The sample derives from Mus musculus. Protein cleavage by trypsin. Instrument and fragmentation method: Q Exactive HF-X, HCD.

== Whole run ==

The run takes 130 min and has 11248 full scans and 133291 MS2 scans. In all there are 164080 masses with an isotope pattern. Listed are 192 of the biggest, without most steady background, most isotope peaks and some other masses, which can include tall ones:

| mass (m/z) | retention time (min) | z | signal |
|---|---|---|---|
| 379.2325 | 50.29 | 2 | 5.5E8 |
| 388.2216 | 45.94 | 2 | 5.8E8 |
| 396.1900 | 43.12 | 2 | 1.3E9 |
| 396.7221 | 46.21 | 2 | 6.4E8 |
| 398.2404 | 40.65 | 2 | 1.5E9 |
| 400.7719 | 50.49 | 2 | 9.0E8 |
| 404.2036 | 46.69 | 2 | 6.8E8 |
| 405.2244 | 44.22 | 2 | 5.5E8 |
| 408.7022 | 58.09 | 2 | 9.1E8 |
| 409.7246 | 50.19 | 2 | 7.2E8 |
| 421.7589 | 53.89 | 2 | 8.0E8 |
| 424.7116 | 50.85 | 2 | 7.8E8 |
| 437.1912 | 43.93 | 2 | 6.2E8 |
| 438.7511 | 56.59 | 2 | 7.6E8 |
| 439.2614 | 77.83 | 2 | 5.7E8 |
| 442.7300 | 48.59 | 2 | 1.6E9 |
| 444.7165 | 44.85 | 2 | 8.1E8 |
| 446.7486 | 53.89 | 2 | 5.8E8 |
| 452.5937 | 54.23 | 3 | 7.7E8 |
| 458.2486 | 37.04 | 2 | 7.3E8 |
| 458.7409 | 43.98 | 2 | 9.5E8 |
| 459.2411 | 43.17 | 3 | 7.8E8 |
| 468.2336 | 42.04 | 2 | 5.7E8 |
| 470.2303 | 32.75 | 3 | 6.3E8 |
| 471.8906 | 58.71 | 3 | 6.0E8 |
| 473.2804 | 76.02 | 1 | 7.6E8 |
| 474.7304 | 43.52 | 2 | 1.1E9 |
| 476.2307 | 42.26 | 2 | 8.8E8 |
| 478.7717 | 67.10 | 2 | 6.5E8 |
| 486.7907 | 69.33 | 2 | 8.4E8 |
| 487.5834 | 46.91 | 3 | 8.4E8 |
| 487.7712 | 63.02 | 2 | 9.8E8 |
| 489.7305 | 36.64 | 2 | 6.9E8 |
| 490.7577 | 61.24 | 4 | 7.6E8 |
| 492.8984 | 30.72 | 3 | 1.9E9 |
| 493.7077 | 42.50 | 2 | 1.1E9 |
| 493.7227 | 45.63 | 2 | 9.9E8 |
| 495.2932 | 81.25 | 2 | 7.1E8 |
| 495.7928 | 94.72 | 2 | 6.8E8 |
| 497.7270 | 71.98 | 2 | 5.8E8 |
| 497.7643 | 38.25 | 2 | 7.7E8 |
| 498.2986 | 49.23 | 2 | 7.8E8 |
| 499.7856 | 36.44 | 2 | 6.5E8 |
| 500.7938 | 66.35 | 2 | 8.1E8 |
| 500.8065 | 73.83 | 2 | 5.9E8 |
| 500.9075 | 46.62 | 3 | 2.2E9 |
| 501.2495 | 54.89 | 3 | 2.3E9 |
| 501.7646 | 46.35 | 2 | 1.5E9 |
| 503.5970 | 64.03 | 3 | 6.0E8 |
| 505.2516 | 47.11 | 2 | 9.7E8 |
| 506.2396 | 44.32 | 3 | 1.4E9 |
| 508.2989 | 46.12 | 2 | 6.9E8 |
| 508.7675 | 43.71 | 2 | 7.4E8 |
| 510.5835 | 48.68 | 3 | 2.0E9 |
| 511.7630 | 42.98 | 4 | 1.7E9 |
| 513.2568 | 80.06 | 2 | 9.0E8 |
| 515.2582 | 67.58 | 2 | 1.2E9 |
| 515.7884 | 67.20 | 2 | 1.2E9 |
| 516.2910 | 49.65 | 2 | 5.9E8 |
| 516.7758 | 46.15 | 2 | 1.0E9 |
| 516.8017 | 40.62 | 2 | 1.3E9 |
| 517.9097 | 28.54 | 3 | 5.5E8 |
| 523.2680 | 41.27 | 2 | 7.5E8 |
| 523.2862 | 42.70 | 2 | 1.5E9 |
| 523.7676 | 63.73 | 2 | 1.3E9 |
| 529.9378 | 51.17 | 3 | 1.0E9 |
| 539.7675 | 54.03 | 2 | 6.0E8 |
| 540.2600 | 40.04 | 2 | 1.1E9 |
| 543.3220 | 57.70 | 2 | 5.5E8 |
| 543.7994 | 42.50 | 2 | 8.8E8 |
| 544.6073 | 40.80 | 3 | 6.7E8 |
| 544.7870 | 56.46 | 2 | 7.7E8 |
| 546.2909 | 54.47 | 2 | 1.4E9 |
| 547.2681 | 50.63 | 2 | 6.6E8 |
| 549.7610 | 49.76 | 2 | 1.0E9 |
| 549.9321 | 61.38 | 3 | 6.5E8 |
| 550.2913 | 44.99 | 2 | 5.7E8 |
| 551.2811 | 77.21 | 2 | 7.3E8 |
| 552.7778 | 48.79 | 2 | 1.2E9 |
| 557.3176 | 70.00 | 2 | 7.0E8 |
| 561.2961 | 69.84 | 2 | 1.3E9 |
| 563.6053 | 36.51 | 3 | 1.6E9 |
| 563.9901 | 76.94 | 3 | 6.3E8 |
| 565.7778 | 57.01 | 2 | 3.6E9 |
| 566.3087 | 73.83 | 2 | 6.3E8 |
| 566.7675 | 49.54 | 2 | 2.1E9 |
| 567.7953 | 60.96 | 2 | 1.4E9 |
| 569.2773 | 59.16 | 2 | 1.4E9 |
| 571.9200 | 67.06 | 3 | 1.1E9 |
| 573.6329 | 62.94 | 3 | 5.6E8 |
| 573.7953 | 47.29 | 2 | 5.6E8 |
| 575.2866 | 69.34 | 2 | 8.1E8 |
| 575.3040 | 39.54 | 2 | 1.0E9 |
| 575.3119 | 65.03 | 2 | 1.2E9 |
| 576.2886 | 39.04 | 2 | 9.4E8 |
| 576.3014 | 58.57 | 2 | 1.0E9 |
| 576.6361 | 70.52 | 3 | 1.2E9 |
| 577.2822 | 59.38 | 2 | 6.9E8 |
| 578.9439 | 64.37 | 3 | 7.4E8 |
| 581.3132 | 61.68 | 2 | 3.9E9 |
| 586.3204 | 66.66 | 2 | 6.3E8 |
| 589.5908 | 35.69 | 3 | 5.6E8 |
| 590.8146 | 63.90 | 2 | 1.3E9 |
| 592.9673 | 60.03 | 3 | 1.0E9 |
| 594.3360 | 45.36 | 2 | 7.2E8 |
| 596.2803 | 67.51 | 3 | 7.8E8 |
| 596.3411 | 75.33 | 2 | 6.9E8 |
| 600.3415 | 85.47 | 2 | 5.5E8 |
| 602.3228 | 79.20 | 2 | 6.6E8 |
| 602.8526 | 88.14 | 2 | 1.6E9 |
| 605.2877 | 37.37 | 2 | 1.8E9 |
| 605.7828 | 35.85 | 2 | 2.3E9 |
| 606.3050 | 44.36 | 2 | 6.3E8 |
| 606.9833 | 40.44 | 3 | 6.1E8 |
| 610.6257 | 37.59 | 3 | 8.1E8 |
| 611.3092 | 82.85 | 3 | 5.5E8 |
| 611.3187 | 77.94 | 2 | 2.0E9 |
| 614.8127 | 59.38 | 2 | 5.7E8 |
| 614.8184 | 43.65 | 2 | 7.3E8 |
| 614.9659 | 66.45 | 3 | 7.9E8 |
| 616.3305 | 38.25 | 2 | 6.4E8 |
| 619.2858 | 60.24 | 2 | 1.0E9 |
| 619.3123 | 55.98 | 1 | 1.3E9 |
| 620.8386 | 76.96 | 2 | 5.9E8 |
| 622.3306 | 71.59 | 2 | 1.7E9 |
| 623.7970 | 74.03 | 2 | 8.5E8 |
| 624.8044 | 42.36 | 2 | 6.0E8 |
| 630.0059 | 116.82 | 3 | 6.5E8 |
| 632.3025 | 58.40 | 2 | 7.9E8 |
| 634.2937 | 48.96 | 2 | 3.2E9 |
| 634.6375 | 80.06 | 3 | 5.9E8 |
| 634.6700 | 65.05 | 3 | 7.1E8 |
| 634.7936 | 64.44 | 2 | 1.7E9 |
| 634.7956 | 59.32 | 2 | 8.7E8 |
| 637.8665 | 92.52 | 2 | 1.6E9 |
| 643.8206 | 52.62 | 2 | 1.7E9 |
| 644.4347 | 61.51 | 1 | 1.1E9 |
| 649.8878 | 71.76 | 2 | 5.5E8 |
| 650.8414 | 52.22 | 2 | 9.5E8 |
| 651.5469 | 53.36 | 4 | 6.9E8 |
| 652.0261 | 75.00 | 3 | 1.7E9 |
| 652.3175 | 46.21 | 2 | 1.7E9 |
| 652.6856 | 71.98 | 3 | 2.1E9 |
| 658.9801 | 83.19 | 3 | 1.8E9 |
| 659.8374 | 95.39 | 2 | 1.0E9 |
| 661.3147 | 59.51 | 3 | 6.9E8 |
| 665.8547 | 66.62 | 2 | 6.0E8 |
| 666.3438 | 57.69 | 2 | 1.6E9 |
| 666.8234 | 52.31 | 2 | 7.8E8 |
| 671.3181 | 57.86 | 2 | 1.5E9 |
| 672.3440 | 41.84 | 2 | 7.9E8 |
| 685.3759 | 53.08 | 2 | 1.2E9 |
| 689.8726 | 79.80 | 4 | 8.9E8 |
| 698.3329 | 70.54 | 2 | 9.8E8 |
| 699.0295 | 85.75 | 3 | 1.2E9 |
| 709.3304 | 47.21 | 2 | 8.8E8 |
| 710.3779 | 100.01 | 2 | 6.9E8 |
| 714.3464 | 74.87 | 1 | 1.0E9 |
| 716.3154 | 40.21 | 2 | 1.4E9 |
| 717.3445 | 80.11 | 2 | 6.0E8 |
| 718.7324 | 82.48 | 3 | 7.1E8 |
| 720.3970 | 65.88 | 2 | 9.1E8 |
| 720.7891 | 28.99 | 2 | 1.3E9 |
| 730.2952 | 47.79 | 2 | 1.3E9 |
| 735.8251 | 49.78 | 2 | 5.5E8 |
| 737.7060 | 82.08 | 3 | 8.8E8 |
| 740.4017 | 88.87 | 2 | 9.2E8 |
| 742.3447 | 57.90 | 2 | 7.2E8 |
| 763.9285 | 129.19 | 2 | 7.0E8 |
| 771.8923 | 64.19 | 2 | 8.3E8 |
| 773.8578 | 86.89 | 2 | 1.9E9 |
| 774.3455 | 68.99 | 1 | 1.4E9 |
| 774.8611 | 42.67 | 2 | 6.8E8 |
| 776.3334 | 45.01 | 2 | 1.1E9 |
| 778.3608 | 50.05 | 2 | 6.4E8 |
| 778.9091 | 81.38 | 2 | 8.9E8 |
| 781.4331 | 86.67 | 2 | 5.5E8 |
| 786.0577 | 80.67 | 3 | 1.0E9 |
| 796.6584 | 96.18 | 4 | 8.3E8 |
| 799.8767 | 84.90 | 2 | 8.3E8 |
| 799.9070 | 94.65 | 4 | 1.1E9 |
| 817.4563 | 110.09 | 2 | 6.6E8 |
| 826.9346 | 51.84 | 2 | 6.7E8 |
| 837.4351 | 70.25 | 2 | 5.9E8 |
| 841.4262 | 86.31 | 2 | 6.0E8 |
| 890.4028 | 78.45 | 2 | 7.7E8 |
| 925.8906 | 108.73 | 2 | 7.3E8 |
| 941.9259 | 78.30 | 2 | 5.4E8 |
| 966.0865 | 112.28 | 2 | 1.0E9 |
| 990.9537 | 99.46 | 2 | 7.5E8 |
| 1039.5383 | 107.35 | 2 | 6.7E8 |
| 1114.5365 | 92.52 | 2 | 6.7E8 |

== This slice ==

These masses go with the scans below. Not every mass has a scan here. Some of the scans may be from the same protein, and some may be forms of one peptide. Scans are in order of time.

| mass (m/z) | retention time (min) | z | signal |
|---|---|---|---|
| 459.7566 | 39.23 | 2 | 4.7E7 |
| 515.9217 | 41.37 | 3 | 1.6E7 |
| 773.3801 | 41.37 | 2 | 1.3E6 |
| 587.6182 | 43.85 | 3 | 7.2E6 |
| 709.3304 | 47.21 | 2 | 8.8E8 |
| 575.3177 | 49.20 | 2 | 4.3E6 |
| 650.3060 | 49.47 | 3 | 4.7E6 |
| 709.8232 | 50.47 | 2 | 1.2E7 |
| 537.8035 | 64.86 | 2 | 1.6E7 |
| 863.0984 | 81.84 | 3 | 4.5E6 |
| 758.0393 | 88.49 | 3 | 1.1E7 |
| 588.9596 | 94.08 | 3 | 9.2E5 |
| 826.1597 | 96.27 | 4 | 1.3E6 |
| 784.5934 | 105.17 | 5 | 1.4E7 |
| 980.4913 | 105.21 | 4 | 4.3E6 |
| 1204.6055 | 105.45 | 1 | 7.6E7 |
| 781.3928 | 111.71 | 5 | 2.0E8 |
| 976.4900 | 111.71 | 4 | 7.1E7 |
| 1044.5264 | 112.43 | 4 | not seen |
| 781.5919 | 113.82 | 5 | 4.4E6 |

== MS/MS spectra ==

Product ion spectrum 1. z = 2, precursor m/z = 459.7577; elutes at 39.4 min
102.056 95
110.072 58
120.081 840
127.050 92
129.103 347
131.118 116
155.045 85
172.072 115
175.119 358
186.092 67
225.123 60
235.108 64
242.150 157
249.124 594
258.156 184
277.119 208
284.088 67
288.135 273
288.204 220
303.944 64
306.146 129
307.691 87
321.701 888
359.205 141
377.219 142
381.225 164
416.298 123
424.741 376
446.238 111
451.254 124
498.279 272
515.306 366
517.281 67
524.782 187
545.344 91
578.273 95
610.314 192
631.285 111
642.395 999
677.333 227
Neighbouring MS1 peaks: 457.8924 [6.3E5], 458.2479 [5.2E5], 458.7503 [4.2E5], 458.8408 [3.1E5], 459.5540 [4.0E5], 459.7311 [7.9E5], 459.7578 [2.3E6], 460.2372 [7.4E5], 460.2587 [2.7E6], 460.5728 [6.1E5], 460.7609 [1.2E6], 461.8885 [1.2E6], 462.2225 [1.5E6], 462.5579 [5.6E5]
Leading candidate: FEPEKLR, probability 99%
Protein: Calponin-1 (Cnn1, Q08091)
Identified fragments: [(102.056, "imm E"), (120.081, "imm F"), (175.119, "y1"), (249.124, "a2"), (277.119, "b2"), (288.204, "y2"), (321.701, "y5(2+)"), (377.219, "y6-H2O(2+)"), (416.298, "y3"), (545.344, "y4"), (642.395, "y5")]

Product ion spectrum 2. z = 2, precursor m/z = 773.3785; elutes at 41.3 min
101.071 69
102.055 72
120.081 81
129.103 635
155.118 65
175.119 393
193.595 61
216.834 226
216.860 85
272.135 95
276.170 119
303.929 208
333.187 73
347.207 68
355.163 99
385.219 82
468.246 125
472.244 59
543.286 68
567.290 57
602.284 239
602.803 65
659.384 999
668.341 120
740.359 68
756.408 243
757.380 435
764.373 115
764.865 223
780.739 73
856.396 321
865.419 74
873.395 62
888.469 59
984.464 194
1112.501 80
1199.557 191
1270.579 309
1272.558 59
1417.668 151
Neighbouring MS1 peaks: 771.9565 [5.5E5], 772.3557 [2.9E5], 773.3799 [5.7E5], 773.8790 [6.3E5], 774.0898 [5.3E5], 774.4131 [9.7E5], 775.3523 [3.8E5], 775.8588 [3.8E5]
Leading candidate: KFASQQGMTAYGTR, probability 99%
Protein: Calponin-1 (Cnn1, Q08091)
Identified fragments: [(101.071, "imm Q"), (120.081, "imm F"), (175.119, "y1"), (276.170, "b2"), (333.187, "y3"), (347.207, "b3"), (567.290, "y5"), (668.341, "y6"), (764.373, "p-H2O(2+)"), (764.865, "p-NH3(2+)"), (856.396, "y8"), (984.464, "y9"), (1112.501, "y10"), (1199.557, "y11"), (1270.579, "b12"), (1417.668, "y13")]

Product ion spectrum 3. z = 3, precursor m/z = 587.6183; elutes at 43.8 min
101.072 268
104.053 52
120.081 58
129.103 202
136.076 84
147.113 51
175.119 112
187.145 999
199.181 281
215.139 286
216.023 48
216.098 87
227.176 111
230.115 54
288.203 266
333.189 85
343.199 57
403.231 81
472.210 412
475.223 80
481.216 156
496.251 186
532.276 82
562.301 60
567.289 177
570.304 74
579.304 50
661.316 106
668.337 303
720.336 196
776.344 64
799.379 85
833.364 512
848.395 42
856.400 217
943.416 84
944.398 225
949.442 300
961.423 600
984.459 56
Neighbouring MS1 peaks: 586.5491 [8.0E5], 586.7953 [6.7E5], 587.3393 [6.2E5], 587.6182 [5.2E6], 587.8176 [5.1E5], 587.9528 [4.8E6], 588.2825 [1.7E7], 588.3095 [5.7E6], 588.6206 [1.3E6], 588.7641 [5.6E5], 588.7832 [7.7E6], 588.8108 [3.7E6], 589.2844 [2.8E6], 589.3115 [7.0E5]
Against scan 2, this peptide measures about 215.09 Da heavier. Recurring here: scan 2's y1, y3, y5, y6, y8 and y9. Shifted by that mass: that scan's b3 to 562.301 (b5 here).
Leading candidate: TNKFASQQGMTAYGTR, probability 99%
Protein: Calponin-1 (Cnn1, Q08091)
Identified fragments: [(101.072, "imm Q"), (104.053, "imm M"), (120.081, "imm F"), (136.076, "imm Y"), (175.119, "y1"), (216.098, "b2"), (333.189, "y3"), (496.251, "y4"), (562.301, "b5"), (567.289, "y5"), (668.337, "y6"), (799.379, "y7"), (856.400, "y8"), (984.459, "y9")]

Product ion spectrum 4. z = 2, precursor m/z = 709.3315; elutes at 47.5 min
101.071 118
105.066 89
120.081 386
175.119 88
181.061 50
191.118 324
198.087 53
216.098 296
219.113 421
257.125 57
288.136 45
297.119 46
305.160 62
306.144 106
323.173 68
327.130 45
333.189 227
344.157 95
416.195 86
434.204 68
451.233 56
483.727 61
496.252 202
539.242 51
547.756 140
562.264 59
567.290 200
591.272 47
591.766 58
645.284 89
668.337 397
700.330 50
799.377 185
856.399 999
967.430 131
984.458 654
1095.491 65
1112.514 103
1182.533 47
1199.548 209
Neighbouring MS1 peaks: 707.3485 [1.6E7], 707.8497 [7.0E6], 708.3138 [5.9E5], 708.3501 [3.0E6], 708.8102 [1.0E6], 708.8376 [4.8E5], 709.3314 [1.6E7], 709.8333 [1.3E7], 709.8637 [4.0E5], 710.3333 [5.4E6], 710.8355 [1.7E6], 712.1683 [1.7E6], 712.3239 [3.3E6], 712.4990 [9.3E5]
Relative to scan 2, this peptide measures about 128.09 Da lighter. Shared peaks include scan 2's y1, y3, y5, y6, y8, y9, y10 and y11. Moved by the same mass: scan 2's b3 to 219.113 (b2 here).
Leading candidate: FASQQGMTAYGTR, probability 99%
Protein: Calponin-1 (Cnn1, Q08091)
Identified fragments: [(101.071, "imm Q"), (120.081, "imm F"), (175.119, "y1"), (191.118, "a2"), (198.087, "internal SQ-H2O"), (216.098, "internal SQ"), (219.113, "b2"), (257.125, "internal QQ"), (288.136, "b3-H2O"), (306.144, "b3"), (333.189, "y3"), (344.157, "internal SQQ"), (416.195, "b4-H2O"), (434.204, "b4"), (483.727, "y9-H2O(2+)"), (496.252, "y4"), (547.756, "y10-H2O(2+)"), (562.264, "b5"), (567.290, "y5"), (591.272, "y11-H2O(2+)"), (591.766, "y11-NH3(2+)"), (668.337, "y6"), (700.330, "p-H2O(2+)"), (799.377, "y7"), (856.399, "y8"), (967.430, "y9-NH3"), (984.458, "y9"), (1095.491, "y10-NH3"), (1112.514, "y10"), (1199.548, "y11")]

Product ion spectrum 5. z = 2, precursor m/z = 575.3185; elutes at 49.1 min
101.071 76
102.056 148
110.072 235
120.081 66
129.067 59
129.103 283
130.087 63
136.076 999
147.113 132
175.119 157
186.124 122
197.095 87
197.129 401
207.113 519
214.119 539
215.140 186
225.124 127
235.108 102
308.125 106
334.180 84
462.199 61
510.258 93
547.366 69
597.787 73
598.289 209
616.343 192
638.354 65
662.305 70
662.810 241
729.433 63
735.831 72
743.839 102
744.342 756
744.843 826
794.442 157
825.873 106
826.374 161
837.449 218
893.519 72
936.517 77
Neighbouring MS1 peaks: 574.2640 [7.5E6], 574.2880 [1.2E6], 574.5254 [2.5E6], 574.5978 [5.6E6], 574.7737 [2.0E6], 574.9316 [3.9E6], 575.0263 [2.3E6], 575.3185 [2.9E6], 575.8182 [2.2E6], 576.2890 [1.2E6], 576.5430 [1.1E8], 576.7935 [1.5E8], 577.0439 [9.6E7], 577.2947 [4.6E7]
Leading candidate: VNVGVK(+43.01)YAEK, probability 30%
Protein: Calponin-1 (Cnn1, Q08091), if the peptide is right
Identified fragments: [(102.056, "imm E"), (129.103, "y1-H2O"), (130.087, "y1-NH3"), (136.076, "imm Y"), (147.113, "y1"), (186.124, "a2"), (197.095, "b2-NH3"), (214.119, "b2"), (510.258, "y4"), (837.449, "y7"), (936.517, "y8")]

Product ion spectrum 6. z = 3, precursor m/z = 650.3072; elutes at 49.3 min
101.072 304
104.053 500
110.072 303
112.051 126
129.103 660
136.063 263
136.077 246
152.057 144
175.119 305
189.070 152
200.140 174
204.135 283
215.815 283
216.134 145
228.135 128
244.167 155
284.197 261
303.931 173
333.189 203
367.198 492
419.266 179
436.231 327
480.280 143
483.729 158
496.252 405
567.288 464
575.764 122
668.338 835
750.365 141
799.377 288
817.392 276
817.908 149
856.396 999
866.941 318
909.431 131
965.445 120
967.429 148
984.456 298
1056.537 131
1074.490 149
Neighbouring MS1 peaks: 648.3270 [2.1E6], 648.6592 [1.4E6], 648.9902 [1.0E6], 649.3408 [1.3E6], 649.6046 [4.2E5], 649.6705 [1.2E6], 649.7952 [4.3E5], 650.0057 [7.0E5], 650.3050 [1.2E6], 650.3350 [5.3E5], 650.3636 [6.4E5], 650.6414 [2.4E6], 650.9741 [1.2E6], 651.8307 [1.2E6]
Compared with scan 3, this peptide measures about 188.07 Da heavier. The peaks in common include scan 3's y1, y3, y4, y5, y6, y7, y8 and y9. Shifted by that mass: that scan's b5 to 750.365 (b7 here).
Leading candidate: MGTNKFASQQGMTAYGTR, probability 99%
Protein: Calponin-1 (Cnn1, Q08091)
Identified fragments: [(101.072, "imm Q"), (104.053, "imm M"), (136.077, "imm Y"), (175.119, "y1"), (189.070, "b2"), (333.189, "y3"), (483.729, "y9-H2O(2+)"), (496.252, "y4"), (567.288, "y5"), (575.764, "b11(2+)"), (668.338, "y6"), (750.365, "b7"), (799.377, "y7"), (856.396, "y8"), (909.431, "y17(2+)"), (965.445, "b9"), (967.429, "y9-NH3"), (984.456, "y9")]

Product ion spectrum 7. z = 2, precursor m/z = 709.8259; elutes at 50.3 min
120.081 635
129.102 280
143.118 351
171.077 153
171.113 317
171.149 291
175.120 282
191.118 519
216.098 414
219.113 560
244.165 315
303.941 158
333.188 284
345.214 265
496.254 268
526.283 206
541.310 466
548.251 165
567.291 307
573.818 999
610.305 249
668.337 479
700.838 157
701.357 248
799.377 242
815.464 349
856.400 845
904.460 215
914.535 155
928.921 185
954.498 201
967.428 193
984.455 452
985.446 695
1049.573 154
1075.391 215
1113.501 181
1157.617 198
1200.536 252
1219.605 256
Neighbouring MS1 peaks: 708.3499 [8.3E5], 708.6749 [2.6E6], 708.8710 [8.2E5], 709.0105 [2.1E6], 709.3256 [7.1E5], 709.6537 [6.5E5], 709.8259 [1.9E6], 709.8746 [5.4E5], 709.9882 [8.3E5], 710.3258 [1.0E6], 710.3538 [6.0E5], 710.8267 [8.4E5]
Relative to scan 4, this peptide measures about 0.99 Da heavier. Shared peaks include that scan's y1, y3, y4, y5, y6, y7, y8 and y9. Moved by the same mass: that scan's y10 to 1113.501, y11 to 1200.536.
Leading candidate: FASQ(+0.98)QGMTAYGTR, probability 55%; alternatively FASQQ(+0.98)GMTAYGTR, probability 45%
The peaks do not settle the modification site.
Protein: Calponin-1 (Cnn1, Q08091)
Identified fragments under the best match: [(120.081, "imm F"), (175.120, "y1"), (191.118, "a2"), (219.113, "b2"), (333.188, "y3"), (496.254, "y4"), (548.251, "y10-H2O(2+)"), (567.291, "y5"), (668.337, "y6"), (799.377, "y7"), (856.400, "y8"), (967.428, "y9-NH3"), (984.455, "y9"), (1113.501, "y10"), (1200.536, "y11")]

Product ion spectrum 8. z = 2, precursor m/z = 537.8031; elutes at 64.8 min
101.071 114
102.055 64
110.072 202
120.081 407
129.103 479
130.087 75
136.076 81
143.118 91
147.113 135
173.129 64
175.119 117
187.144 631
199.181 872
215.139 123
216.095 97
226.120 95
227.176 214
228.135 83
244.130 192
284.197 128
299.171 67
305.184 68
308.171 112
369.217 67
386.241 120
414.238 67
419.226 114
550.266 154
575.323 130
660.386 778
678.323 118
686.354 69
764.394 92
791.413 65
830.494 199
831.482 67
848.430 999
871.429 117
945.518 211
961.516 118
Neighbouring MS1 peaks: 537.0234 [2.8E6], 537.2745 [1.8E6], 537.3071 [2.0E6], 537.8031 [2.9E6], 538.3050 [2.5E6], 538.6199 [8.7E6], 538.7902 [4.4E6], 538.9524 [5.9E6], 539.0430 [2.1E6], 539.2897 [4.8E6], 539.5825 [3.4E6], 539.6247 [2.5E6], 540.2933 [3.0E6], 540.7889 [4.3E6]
Leading candidate: IIGLQMGTNK, probability 99%
Protein: Calponin-1 (Cnn1, Q08091)
Identified fragments: [(101.071, "imm Q"), (129.103, "y1-H2O"), (130.087, "y1-NH3"), (147.113, "y1"), (199.181, "a2"), (227.176, "b2"), (244.130, "y2-NH3"), (284.197, "b3"), (299.171, "internal GLQ"), (419.226, "y4"), (550.266, "y5"), (678.323, "y6"), (791.413, "y7"), (848.430, "y8"), (961.516, "y9")]

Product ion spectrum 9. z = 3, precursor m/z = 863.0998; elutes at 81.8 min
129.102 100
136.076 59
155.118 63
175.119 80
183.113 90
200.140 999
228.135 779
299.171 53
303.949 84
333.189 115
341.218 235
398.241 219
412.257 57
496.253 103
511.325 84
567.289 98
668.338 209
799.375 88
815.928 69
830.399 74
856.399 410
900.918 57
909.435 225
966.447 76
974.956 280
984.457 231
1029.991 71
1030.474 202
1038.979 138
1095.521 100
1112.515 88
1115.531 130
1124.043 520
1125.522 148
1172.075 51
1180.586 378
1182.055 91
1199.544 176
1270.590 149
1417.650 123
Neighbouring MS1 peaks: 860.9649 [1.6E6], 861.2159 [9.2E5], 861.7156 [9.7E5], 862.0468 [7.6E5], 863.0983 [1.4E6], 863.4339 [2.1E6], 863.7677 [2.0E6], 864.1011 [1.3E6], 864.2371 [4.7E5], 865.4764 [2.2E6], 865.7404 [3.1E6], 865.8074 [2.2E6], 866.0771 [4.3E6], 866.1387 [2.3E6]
Compared with scan 6, the neutral mass is about 638.38 Da heavier. The peaks in common include scan 6's y3, y4, y5, y6, y7, y8, y9 and y17(2+).
Leading candidate: NIIGLQMGTNKFASQQGMTAYGTR, probability 99%
Protein: Calponin-1 (Cnn1, Q08091)
Identified fragments: [(136.076, "imm Y"), (175.119, "y1"), (200.140, "a2"), (228.135, "b2"), (299.171, "internal GLQ"), (333.189, "y3"), (341.218, "b3"), (398.241, "b4"), (412.257, "internal IGLQ"), (496.253, "y4"), (511.325, "b5"), (567.289, "y5"), (668.338, "y6"), (799.375, "y7"), (830.399, "y15(2+)"), (856.399, "y8"), (900.918, "y17-NH3(2+)"), (909.435, "y17(2+)"), (966.447, "y9-H2O"), (974.956, "y18(2+)"), (984.457, "y9"), (1030.474, "y19-NH3(2+)"), (1038.979, "y19(2+)"), (1095.521, "y20(2+)"), (1112.515, "y10"), (1115.531, "y21-NH3(2+)"), (1124.043, "y21(2+)"), (1172.075, "y22-NH3(2+)"), (1180.586, "y22(2+)"), (1199.544, "y11"), (1270.590, "y12"), (1417.650, "y13")]

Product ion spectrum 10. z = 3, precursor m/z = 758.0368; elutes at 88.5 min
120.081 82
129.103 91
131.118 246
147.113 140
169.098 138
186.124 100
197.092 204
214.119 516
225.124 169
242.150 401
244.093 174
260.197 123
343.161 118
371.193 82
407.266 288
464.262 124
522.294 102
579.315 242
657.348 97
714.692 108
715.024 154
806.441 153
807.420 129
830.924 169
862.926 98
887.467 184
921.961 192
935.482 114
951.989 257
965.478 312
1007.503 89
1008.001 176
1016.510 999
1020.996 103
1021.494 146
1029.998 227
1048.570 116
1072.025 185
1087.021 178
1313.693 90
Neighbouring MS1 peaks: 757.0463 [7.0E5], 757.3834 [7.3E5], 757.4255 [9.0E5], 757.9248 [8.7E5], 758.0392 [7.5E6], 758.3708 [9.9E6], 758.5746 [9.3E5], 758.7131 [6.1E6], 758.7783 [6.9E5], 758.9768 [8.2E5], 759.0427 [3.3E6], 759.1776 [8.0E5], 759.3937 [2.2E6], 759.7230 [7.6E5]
Leading candidate: VNESTQNWHQLENIGN(+0.98)FIK, probability 99%
Protein: Calponin-1 (Cnn1, Q08091)
Identified fragments: [(120.081, "imm F"), (129.103, "y1-H2O"), (147.113, "y1"), (186.124, "a2"), (197.092, "b2-NH3"), (214.119, "b2"), (242.150, "internal QL"), (244.093, "internal NE"), (260.197, "y2"), (343.161, "b3"), (371.193, "internal QLE"), (407.266, "y3"), (522.294, "y4"), (579.315, "y5"), (657.348, "y11(2+)"), (806.441, "y7"), (862.926, "y14-NH3(2+)"), (921.961, "y15(2+)"), (935.482, "y8"), (965.478, "y16(2+)"), (1020.996, "y17-H2O(2+)"), (1021.494, "y17-NH3(2+)"), (1029.998, "y17(2+)"), (1048.570, "y9"), (1087.021, "y18(2+)"), (1313.693, "y11")]

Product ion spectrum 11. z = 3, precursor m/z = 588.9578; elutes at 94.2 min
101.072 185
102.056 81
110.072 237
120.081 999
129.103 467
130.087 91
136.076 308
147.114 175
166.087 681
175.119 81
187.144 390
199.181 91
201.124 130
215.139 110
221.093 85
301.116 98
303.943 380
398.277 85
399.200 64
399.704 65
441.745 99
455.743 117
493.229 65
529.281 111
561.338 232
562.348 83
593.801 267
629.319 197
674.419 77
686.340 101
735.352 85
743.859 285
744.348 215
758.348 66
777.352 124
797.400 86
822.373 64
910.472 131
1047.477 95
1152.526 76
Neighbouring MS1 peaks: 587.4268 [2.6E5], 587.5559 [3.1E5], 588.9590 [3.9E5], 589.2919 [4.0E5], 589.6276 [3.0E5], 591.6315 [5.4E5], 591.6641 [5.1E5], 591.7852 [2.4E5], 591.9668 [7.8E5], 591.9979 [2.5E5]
Leading candidate: YGVKPHDIFEANDLF, probability 99%
Protein: Calponin-1 (Cnn1, Q08091)
Identified fragments: [(102.056, "imm E"), (110.072, "imm H"), (120.081, "imm F"), (136.076, "imm Y"), (166.087, "y1"), (221.093, "b2"), (301.116, "internal AND"), (399.200, "b7(2+)"), (399.704, "b7(2+) 13C"), (455.743, "b8(2+)"), (529.281, "b9(2+)"), (593.801, "b10(2+)"), (629.319, "b11(2+)"), (686.340, "b12(2+)"), (735.352, "b13-NH3(2+)"), (743.859, "b13(2+)"), (797.400, "b7"), (910.472, "b8")]

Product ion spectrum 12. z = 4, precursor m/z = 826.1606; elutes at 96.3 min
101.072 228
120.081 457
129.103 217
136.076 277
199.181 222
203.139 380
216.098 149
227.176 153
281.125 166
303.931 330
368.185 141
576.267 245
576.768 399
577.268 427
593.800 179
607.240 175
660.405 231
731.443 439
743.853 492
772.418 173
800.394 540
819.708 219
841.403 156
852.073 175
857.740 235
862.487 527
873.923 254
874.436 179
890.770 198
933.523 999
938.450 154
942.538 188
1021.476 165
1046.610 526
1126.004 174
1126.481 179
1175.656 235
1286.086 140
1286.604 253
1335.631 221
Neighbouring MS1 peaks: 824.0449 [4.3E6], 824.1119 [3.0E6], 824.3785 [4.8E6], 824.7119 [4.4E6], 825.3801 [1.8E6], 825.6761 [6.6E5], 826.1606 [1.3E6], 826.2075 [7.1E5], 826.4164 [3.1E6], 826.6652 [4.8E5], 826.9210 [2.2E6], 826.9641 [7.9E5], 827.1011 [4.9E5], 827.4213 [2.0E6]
Leading candidate: YGVKPHDIFEANDLFENTNHTQVQSTLLA, probability 90%
Protein: Calponin-1 (Cnn1, Q08091)
Identified fragments: [(101.072, "imm Q"), (120.081, "imm F"), (136.076, "imm Y"), (203.139, "y2"), (593.800, "b10(2+)"), (731.443, "y7"), (743.853, "b13(2+)"), (800.394, "b14(2+)"), (857.740, "b22(3+)"), (873.923, "b15(2+)"), (890.770, "b23(3+)"), (938.450, "b16(2+)"), (942.538, "y9-H2O"), (1286.086, "b22(2+)"), (1335.631, "b23(2+)")]

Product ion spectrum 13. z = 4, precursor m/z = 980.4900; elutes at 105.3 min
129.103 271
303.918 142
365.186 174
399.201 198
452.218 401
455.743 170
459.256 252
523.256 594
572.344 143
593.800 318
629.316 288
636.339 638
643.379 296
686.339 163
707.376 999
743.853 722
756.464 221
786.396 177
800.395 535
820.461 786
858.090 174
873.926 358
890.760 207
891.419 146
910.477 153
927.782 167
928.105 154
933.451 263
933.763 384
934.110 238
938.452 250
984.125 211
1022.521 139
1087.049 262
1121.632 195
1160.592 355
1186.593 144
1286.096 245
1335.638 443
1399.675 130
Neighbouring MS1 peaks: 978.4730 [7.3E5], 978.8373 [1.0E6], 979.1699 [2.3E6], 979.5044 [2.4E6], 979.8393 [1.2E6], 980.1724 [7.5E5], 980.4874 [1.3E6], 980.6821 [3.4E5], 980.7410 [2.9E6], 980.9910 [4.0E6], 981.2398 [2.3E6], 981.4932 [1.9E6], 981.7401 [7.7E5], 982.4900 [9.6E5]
Against scan 12, this peptide measures about 617.32 Da heavier. Shared peaks include scan 12's b10(2+), b13(2+), b14(2+), b15(2+), b16(2+), b22(2+), b23(2+) and b23(3+). Moved by the same mass: scan 12's y2 to 820.461 (y8 here).
Leading candidate: YGVKPHDIFEANDLFENTNHTQVQSTLLALASM(+15.99)AK, probability 99%
Protein: Calponin-1 (Cnn1, Q08091)
Identified fragments: [(129.103, "y1-H2O"), (365.186, "y3"), (399.201, "b7(2+)"), (452.218, "y4"), (455.743, "b8(2+)"), (459.256, "y5-CH4SO"), (523.256, "y5"), (572.344, "y6-CH4SO"), (593.800, "b10(2+)"), (629.316, "b11(2+)"), (636.339, "y6"), (643.379, "y7-CH4SO"), (686.339, "b12(2+)"), (707.376, "y7"), (743.853, "b13(2+)"), (756.464, "y8-CH4SO"), (800.395, "b14(2+)"), (820.461, "y8"), (873.926, "b15(2+)"), (890.760, "b23(3+)"), (910.477, "b8"), (933.451, "b24(3+)"), (938.452, "b16(2+)"), (1022.521, "y19(2+)"), (1087.049, "y20(2+)"), (1121.632, "y11"), (1160.592, "y21(2+)"), (1186.593, "b10"), (1286.096, "b22(2+)"), (1335.638, "b23(2+)"), (1399.675, "b24(2+)")]

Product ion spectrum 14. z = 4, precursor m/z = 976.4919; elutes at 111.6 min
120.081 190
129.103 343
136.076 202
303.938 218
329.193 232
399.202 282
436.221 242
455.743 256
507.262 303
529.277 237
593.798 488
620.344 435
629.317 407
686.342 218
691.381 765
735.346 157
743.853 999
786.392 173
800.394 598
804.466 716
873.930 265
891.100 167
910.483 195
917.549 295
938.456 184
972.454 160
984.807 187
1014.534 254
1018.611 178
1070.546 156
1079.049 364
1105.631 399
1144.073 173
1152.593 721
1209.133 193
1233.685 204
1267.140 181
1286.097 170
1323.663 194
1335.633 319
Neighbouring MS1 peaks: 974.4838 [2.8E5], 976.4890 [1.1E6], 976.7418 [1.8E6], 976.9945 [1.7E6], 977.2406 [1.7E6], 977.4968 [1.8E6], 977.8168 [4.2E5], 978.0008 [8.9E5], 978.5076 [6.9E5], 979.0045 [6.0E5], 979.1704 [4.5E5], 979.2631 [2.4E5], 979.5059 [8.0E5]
Relative to scan 13, the neutral mass is about 15.99 Da lighter. The peaks in common include that scan's b11(2+), b12(2+), b13(2+), b14(2+), b15(2+), b16(2+), b22(2+) and b23(2+). Shifted by that mass: scan 13's y4 to 436.221, y5 to 507.262, y6 to 620.344, y7 to 691.381, y8 to 804.466.
Leading candidate: YGVKPHDIFEANDLFENTNHTQVQSTLLALASMAK, probability 99%
Protein: Calponin-1 (Cnn1, Q08091)
Identified fragments: [(120.081, "imm F"), (129.103, "y1-H2O"), (136.076, "imm Y"), (399.202, "b7(2+)"), (436.221, "y4"), (455.743, "b8(2+)"), (507.262, "y5"), (529.277, "b9(2+)"), (593.798, "b10(2+)"), (620.344, "y6"), (629.317, "b11(2+)"), (686.342, "b12(2+)"), (691.381, "y7"), (735.346, "b13-NH3(2+)"), (743.853, "b13(2+)"), (800.394, "b14(2+)"), (804.466, "y8"), (873.930, "b15(2+)"), (910.483, "b8"), (917.549, "y9"), (938.456, "b16(2+)"), (1014.534, "y19(2+)"), (1070.546, "y20-NH3(2+)"), (1079.049, "y20(2+)"), (1105.631, "y11"), (1144.073, "y21-NH3(2+)"), (1152.593, "y21(2+)"), (1209.133, "y22(2+)"), (1233.685, "y12"), (1286.097, "b22(2+)"), (1323.663, "y24(2+)"), (1335.633, "b23(2+)")]

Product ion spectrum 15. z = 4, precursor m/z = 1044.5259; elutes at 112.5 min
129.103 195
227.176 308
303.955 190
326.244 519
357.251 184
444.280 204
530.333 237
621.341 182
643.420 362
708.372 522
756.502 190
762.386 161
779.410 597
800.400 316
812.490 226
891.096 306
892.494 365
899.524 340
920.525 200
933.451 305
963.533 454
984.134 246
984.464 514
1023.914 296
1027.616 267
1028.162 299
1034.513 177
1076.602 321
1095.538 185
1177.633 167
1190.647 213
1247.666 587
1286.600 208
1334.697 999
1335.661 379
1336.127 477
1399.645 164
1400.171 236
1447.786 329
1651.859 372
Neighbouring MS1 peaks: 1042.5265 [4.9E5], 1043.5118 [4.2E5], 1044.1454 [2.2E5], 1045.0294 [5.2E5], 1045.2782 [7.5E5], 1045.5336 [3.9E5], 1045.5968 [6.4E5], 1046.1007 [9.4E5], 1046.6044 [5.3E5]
Leading candidate: YGVKPHDIFEANDLFENTNHTQVQSTLLALASMAK(+43.01)TK, probability 35%
Protein: Calponin-1 (Cnn1, Q08091), if the peptide is right
Identified fragments: [(129.103, "y1-H2O"), (621.341, "y5"), (708.372, "y6"), (762.386, "y7-NH3"), (779.410, "y7"), (800.400, "b14(2+)"), (892.494, "y8"), (933.451, "b24(3+)"), (963.533, "y9")]

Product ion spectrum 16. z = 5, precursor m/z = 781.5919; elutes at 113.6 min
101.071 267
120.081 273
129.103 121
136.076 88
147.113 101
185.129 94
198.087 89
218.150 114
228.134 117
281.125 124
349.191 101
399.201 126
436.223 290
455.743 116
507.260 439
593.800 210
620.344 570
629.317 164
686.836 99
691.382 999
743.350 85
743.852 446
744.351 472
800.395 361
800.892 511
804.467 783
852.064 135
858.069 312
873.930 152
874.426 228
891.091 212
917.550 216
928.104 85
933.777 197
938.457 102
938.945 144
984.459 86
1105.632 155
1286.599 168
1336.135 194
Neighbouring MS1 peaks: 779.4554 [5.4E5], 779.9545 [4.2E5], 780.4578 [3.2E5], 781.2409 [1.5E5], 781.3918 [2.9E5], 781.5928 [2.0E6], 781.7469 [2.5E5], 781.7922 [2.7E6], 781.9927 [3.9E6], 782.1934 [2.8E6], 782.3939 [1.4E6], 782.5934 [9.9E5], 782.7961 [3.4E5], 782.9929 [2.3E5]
Leading candidate: YGVKPHDIFEAN(+0.98)DLFENTNHTQVQSTLLALASMAK, probability 35%; alternatively YGVKPHDIFEANDLFENTN(+0.98)HTQVQSTLLALASMAK, probability 30%; alternatively YGVKPHDIFEANDLFEN(+0.98)TNHTQVQSTLLALASMAK, probability 20%
The peaks do not settle the modification site.
Protein: Calponin-1 (Cnn1, Q08091)
Identified fragments under the best match: [(101.071, "imm Q"), (120.081, "imm F"), (129.103, "y1-H2O"), (136.076, "imm Y"), (147.113, "y1"), (185.129, "internal LA"), (218.150, "y2"), (228.134, "internal QV"), (349.191, "y3"), (399.201, "b7(2+)"), (436.223, "y4"), (455.743, "b8(2+)"), (507.260, "y5"), (593.800, "b10(2+)"), (620.344, "y6"), (629.317, "b11(2+)"), (686.836, "b12(2+)"), (691.382, "y7"), (744.351, "b13(2+)"), (800.892, "b14(2+)"), (804.467, "y8"), (858.069, "b22(3+)"), (874.426, "b15(2+)"), (891.091, "b23(3+)"), (917.550, "y9"), (933.777, "b24(3+)"), (938.945, "b16(2+)"), (1105.632, "y11"), (1286.599, "b22(2+)"), (1336.135, "b23(2+)")]

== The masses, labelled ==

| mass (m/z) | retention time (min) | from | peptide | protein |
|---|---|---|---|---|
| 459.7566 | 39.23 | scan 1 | FEPEKLR | Cnn1 |
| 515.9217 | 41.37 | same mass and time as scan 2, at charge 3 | KFASQQGMTAYGTR | Cnn1 |
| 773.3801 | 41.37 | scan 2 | KFASQQGMTAYGTR | Cnn1 |
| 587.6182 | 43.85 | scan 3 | TNKFASQQGMTAYGTR | Cnn1 |
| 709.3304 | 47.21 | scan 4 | FASQQGMTAYGTR | Cnn1 |
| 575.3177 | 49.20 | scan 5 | VNVGVK(+43.01)YAEK (only a guess) | Cnn1, if the peptide is right |
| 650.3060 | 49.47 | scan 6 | MGTNKFASQQGMTAYGTR | Cnn1 |
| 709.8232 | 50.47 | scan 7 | FASQ(+0.98)QGMTAYGTR (site uncertain) | Cnn1 |
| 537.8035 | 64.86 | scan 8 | IIGLQMGTNK | Cnn1 |
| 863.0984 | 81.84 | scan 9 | NIIGLQMGTNKFASQQGMTAYGTR | Cnn1 |
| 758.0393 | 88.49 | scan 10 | VNESTQNWHQLENIGN(+0.98)FIK | Cnn1 |
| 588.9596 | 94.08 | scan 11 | YGVKPHDIFEANDLF | Cnn1 |
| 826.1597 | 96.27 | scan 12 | YGVKPHDIFEANDLFENTNHTQVQSTLLA | Cnn1 |
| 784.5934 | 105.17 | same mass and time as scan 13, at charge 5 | YGVKPHDIFEANDLFENTNHTQVQSTLLALASM(+15.99)AK | Cnn1 |
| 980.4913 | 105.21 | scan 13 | YGVKPHDIFEANDLFENTNHTQVQSTLLALASM(+15.99)AK | Cnn1 |
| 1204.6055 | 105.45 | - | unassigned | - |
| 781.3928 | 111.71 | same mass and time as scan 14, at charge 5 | YGVKPHDIFEANDLFENTNHTQVQSTLLALASMAK | Cnn1 |
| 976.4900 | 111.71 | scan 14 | YGVKPHDIFEANDLFENTNHTQVQSTLLALASMAK | Cnn1 |
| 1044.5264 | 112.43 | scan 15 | YGVKPHDIFEANDLFENTNHTQVQSTLLALASMAK(+43.01)TK (only a guess) | Cnn1, if the peptide is right |
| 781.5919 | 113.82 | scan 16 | YGVKPHDIFEAN(+0.98)DLFENTNHTQVQSTLLALASMAK (site uncertain) | Cnn1 |

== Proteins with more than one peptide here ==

- Scans 1, 2, 3, 4, 6, 7, 8, 9, 10, 11, 12, 13, 14 and 16: 11 peptides of Calponin-1 (Cnn1, Q08091). These scans cover residues 75-93, 98-132, 152-158 and 162-185 of its 297 residues. Scans 5 and 15 may belong here too.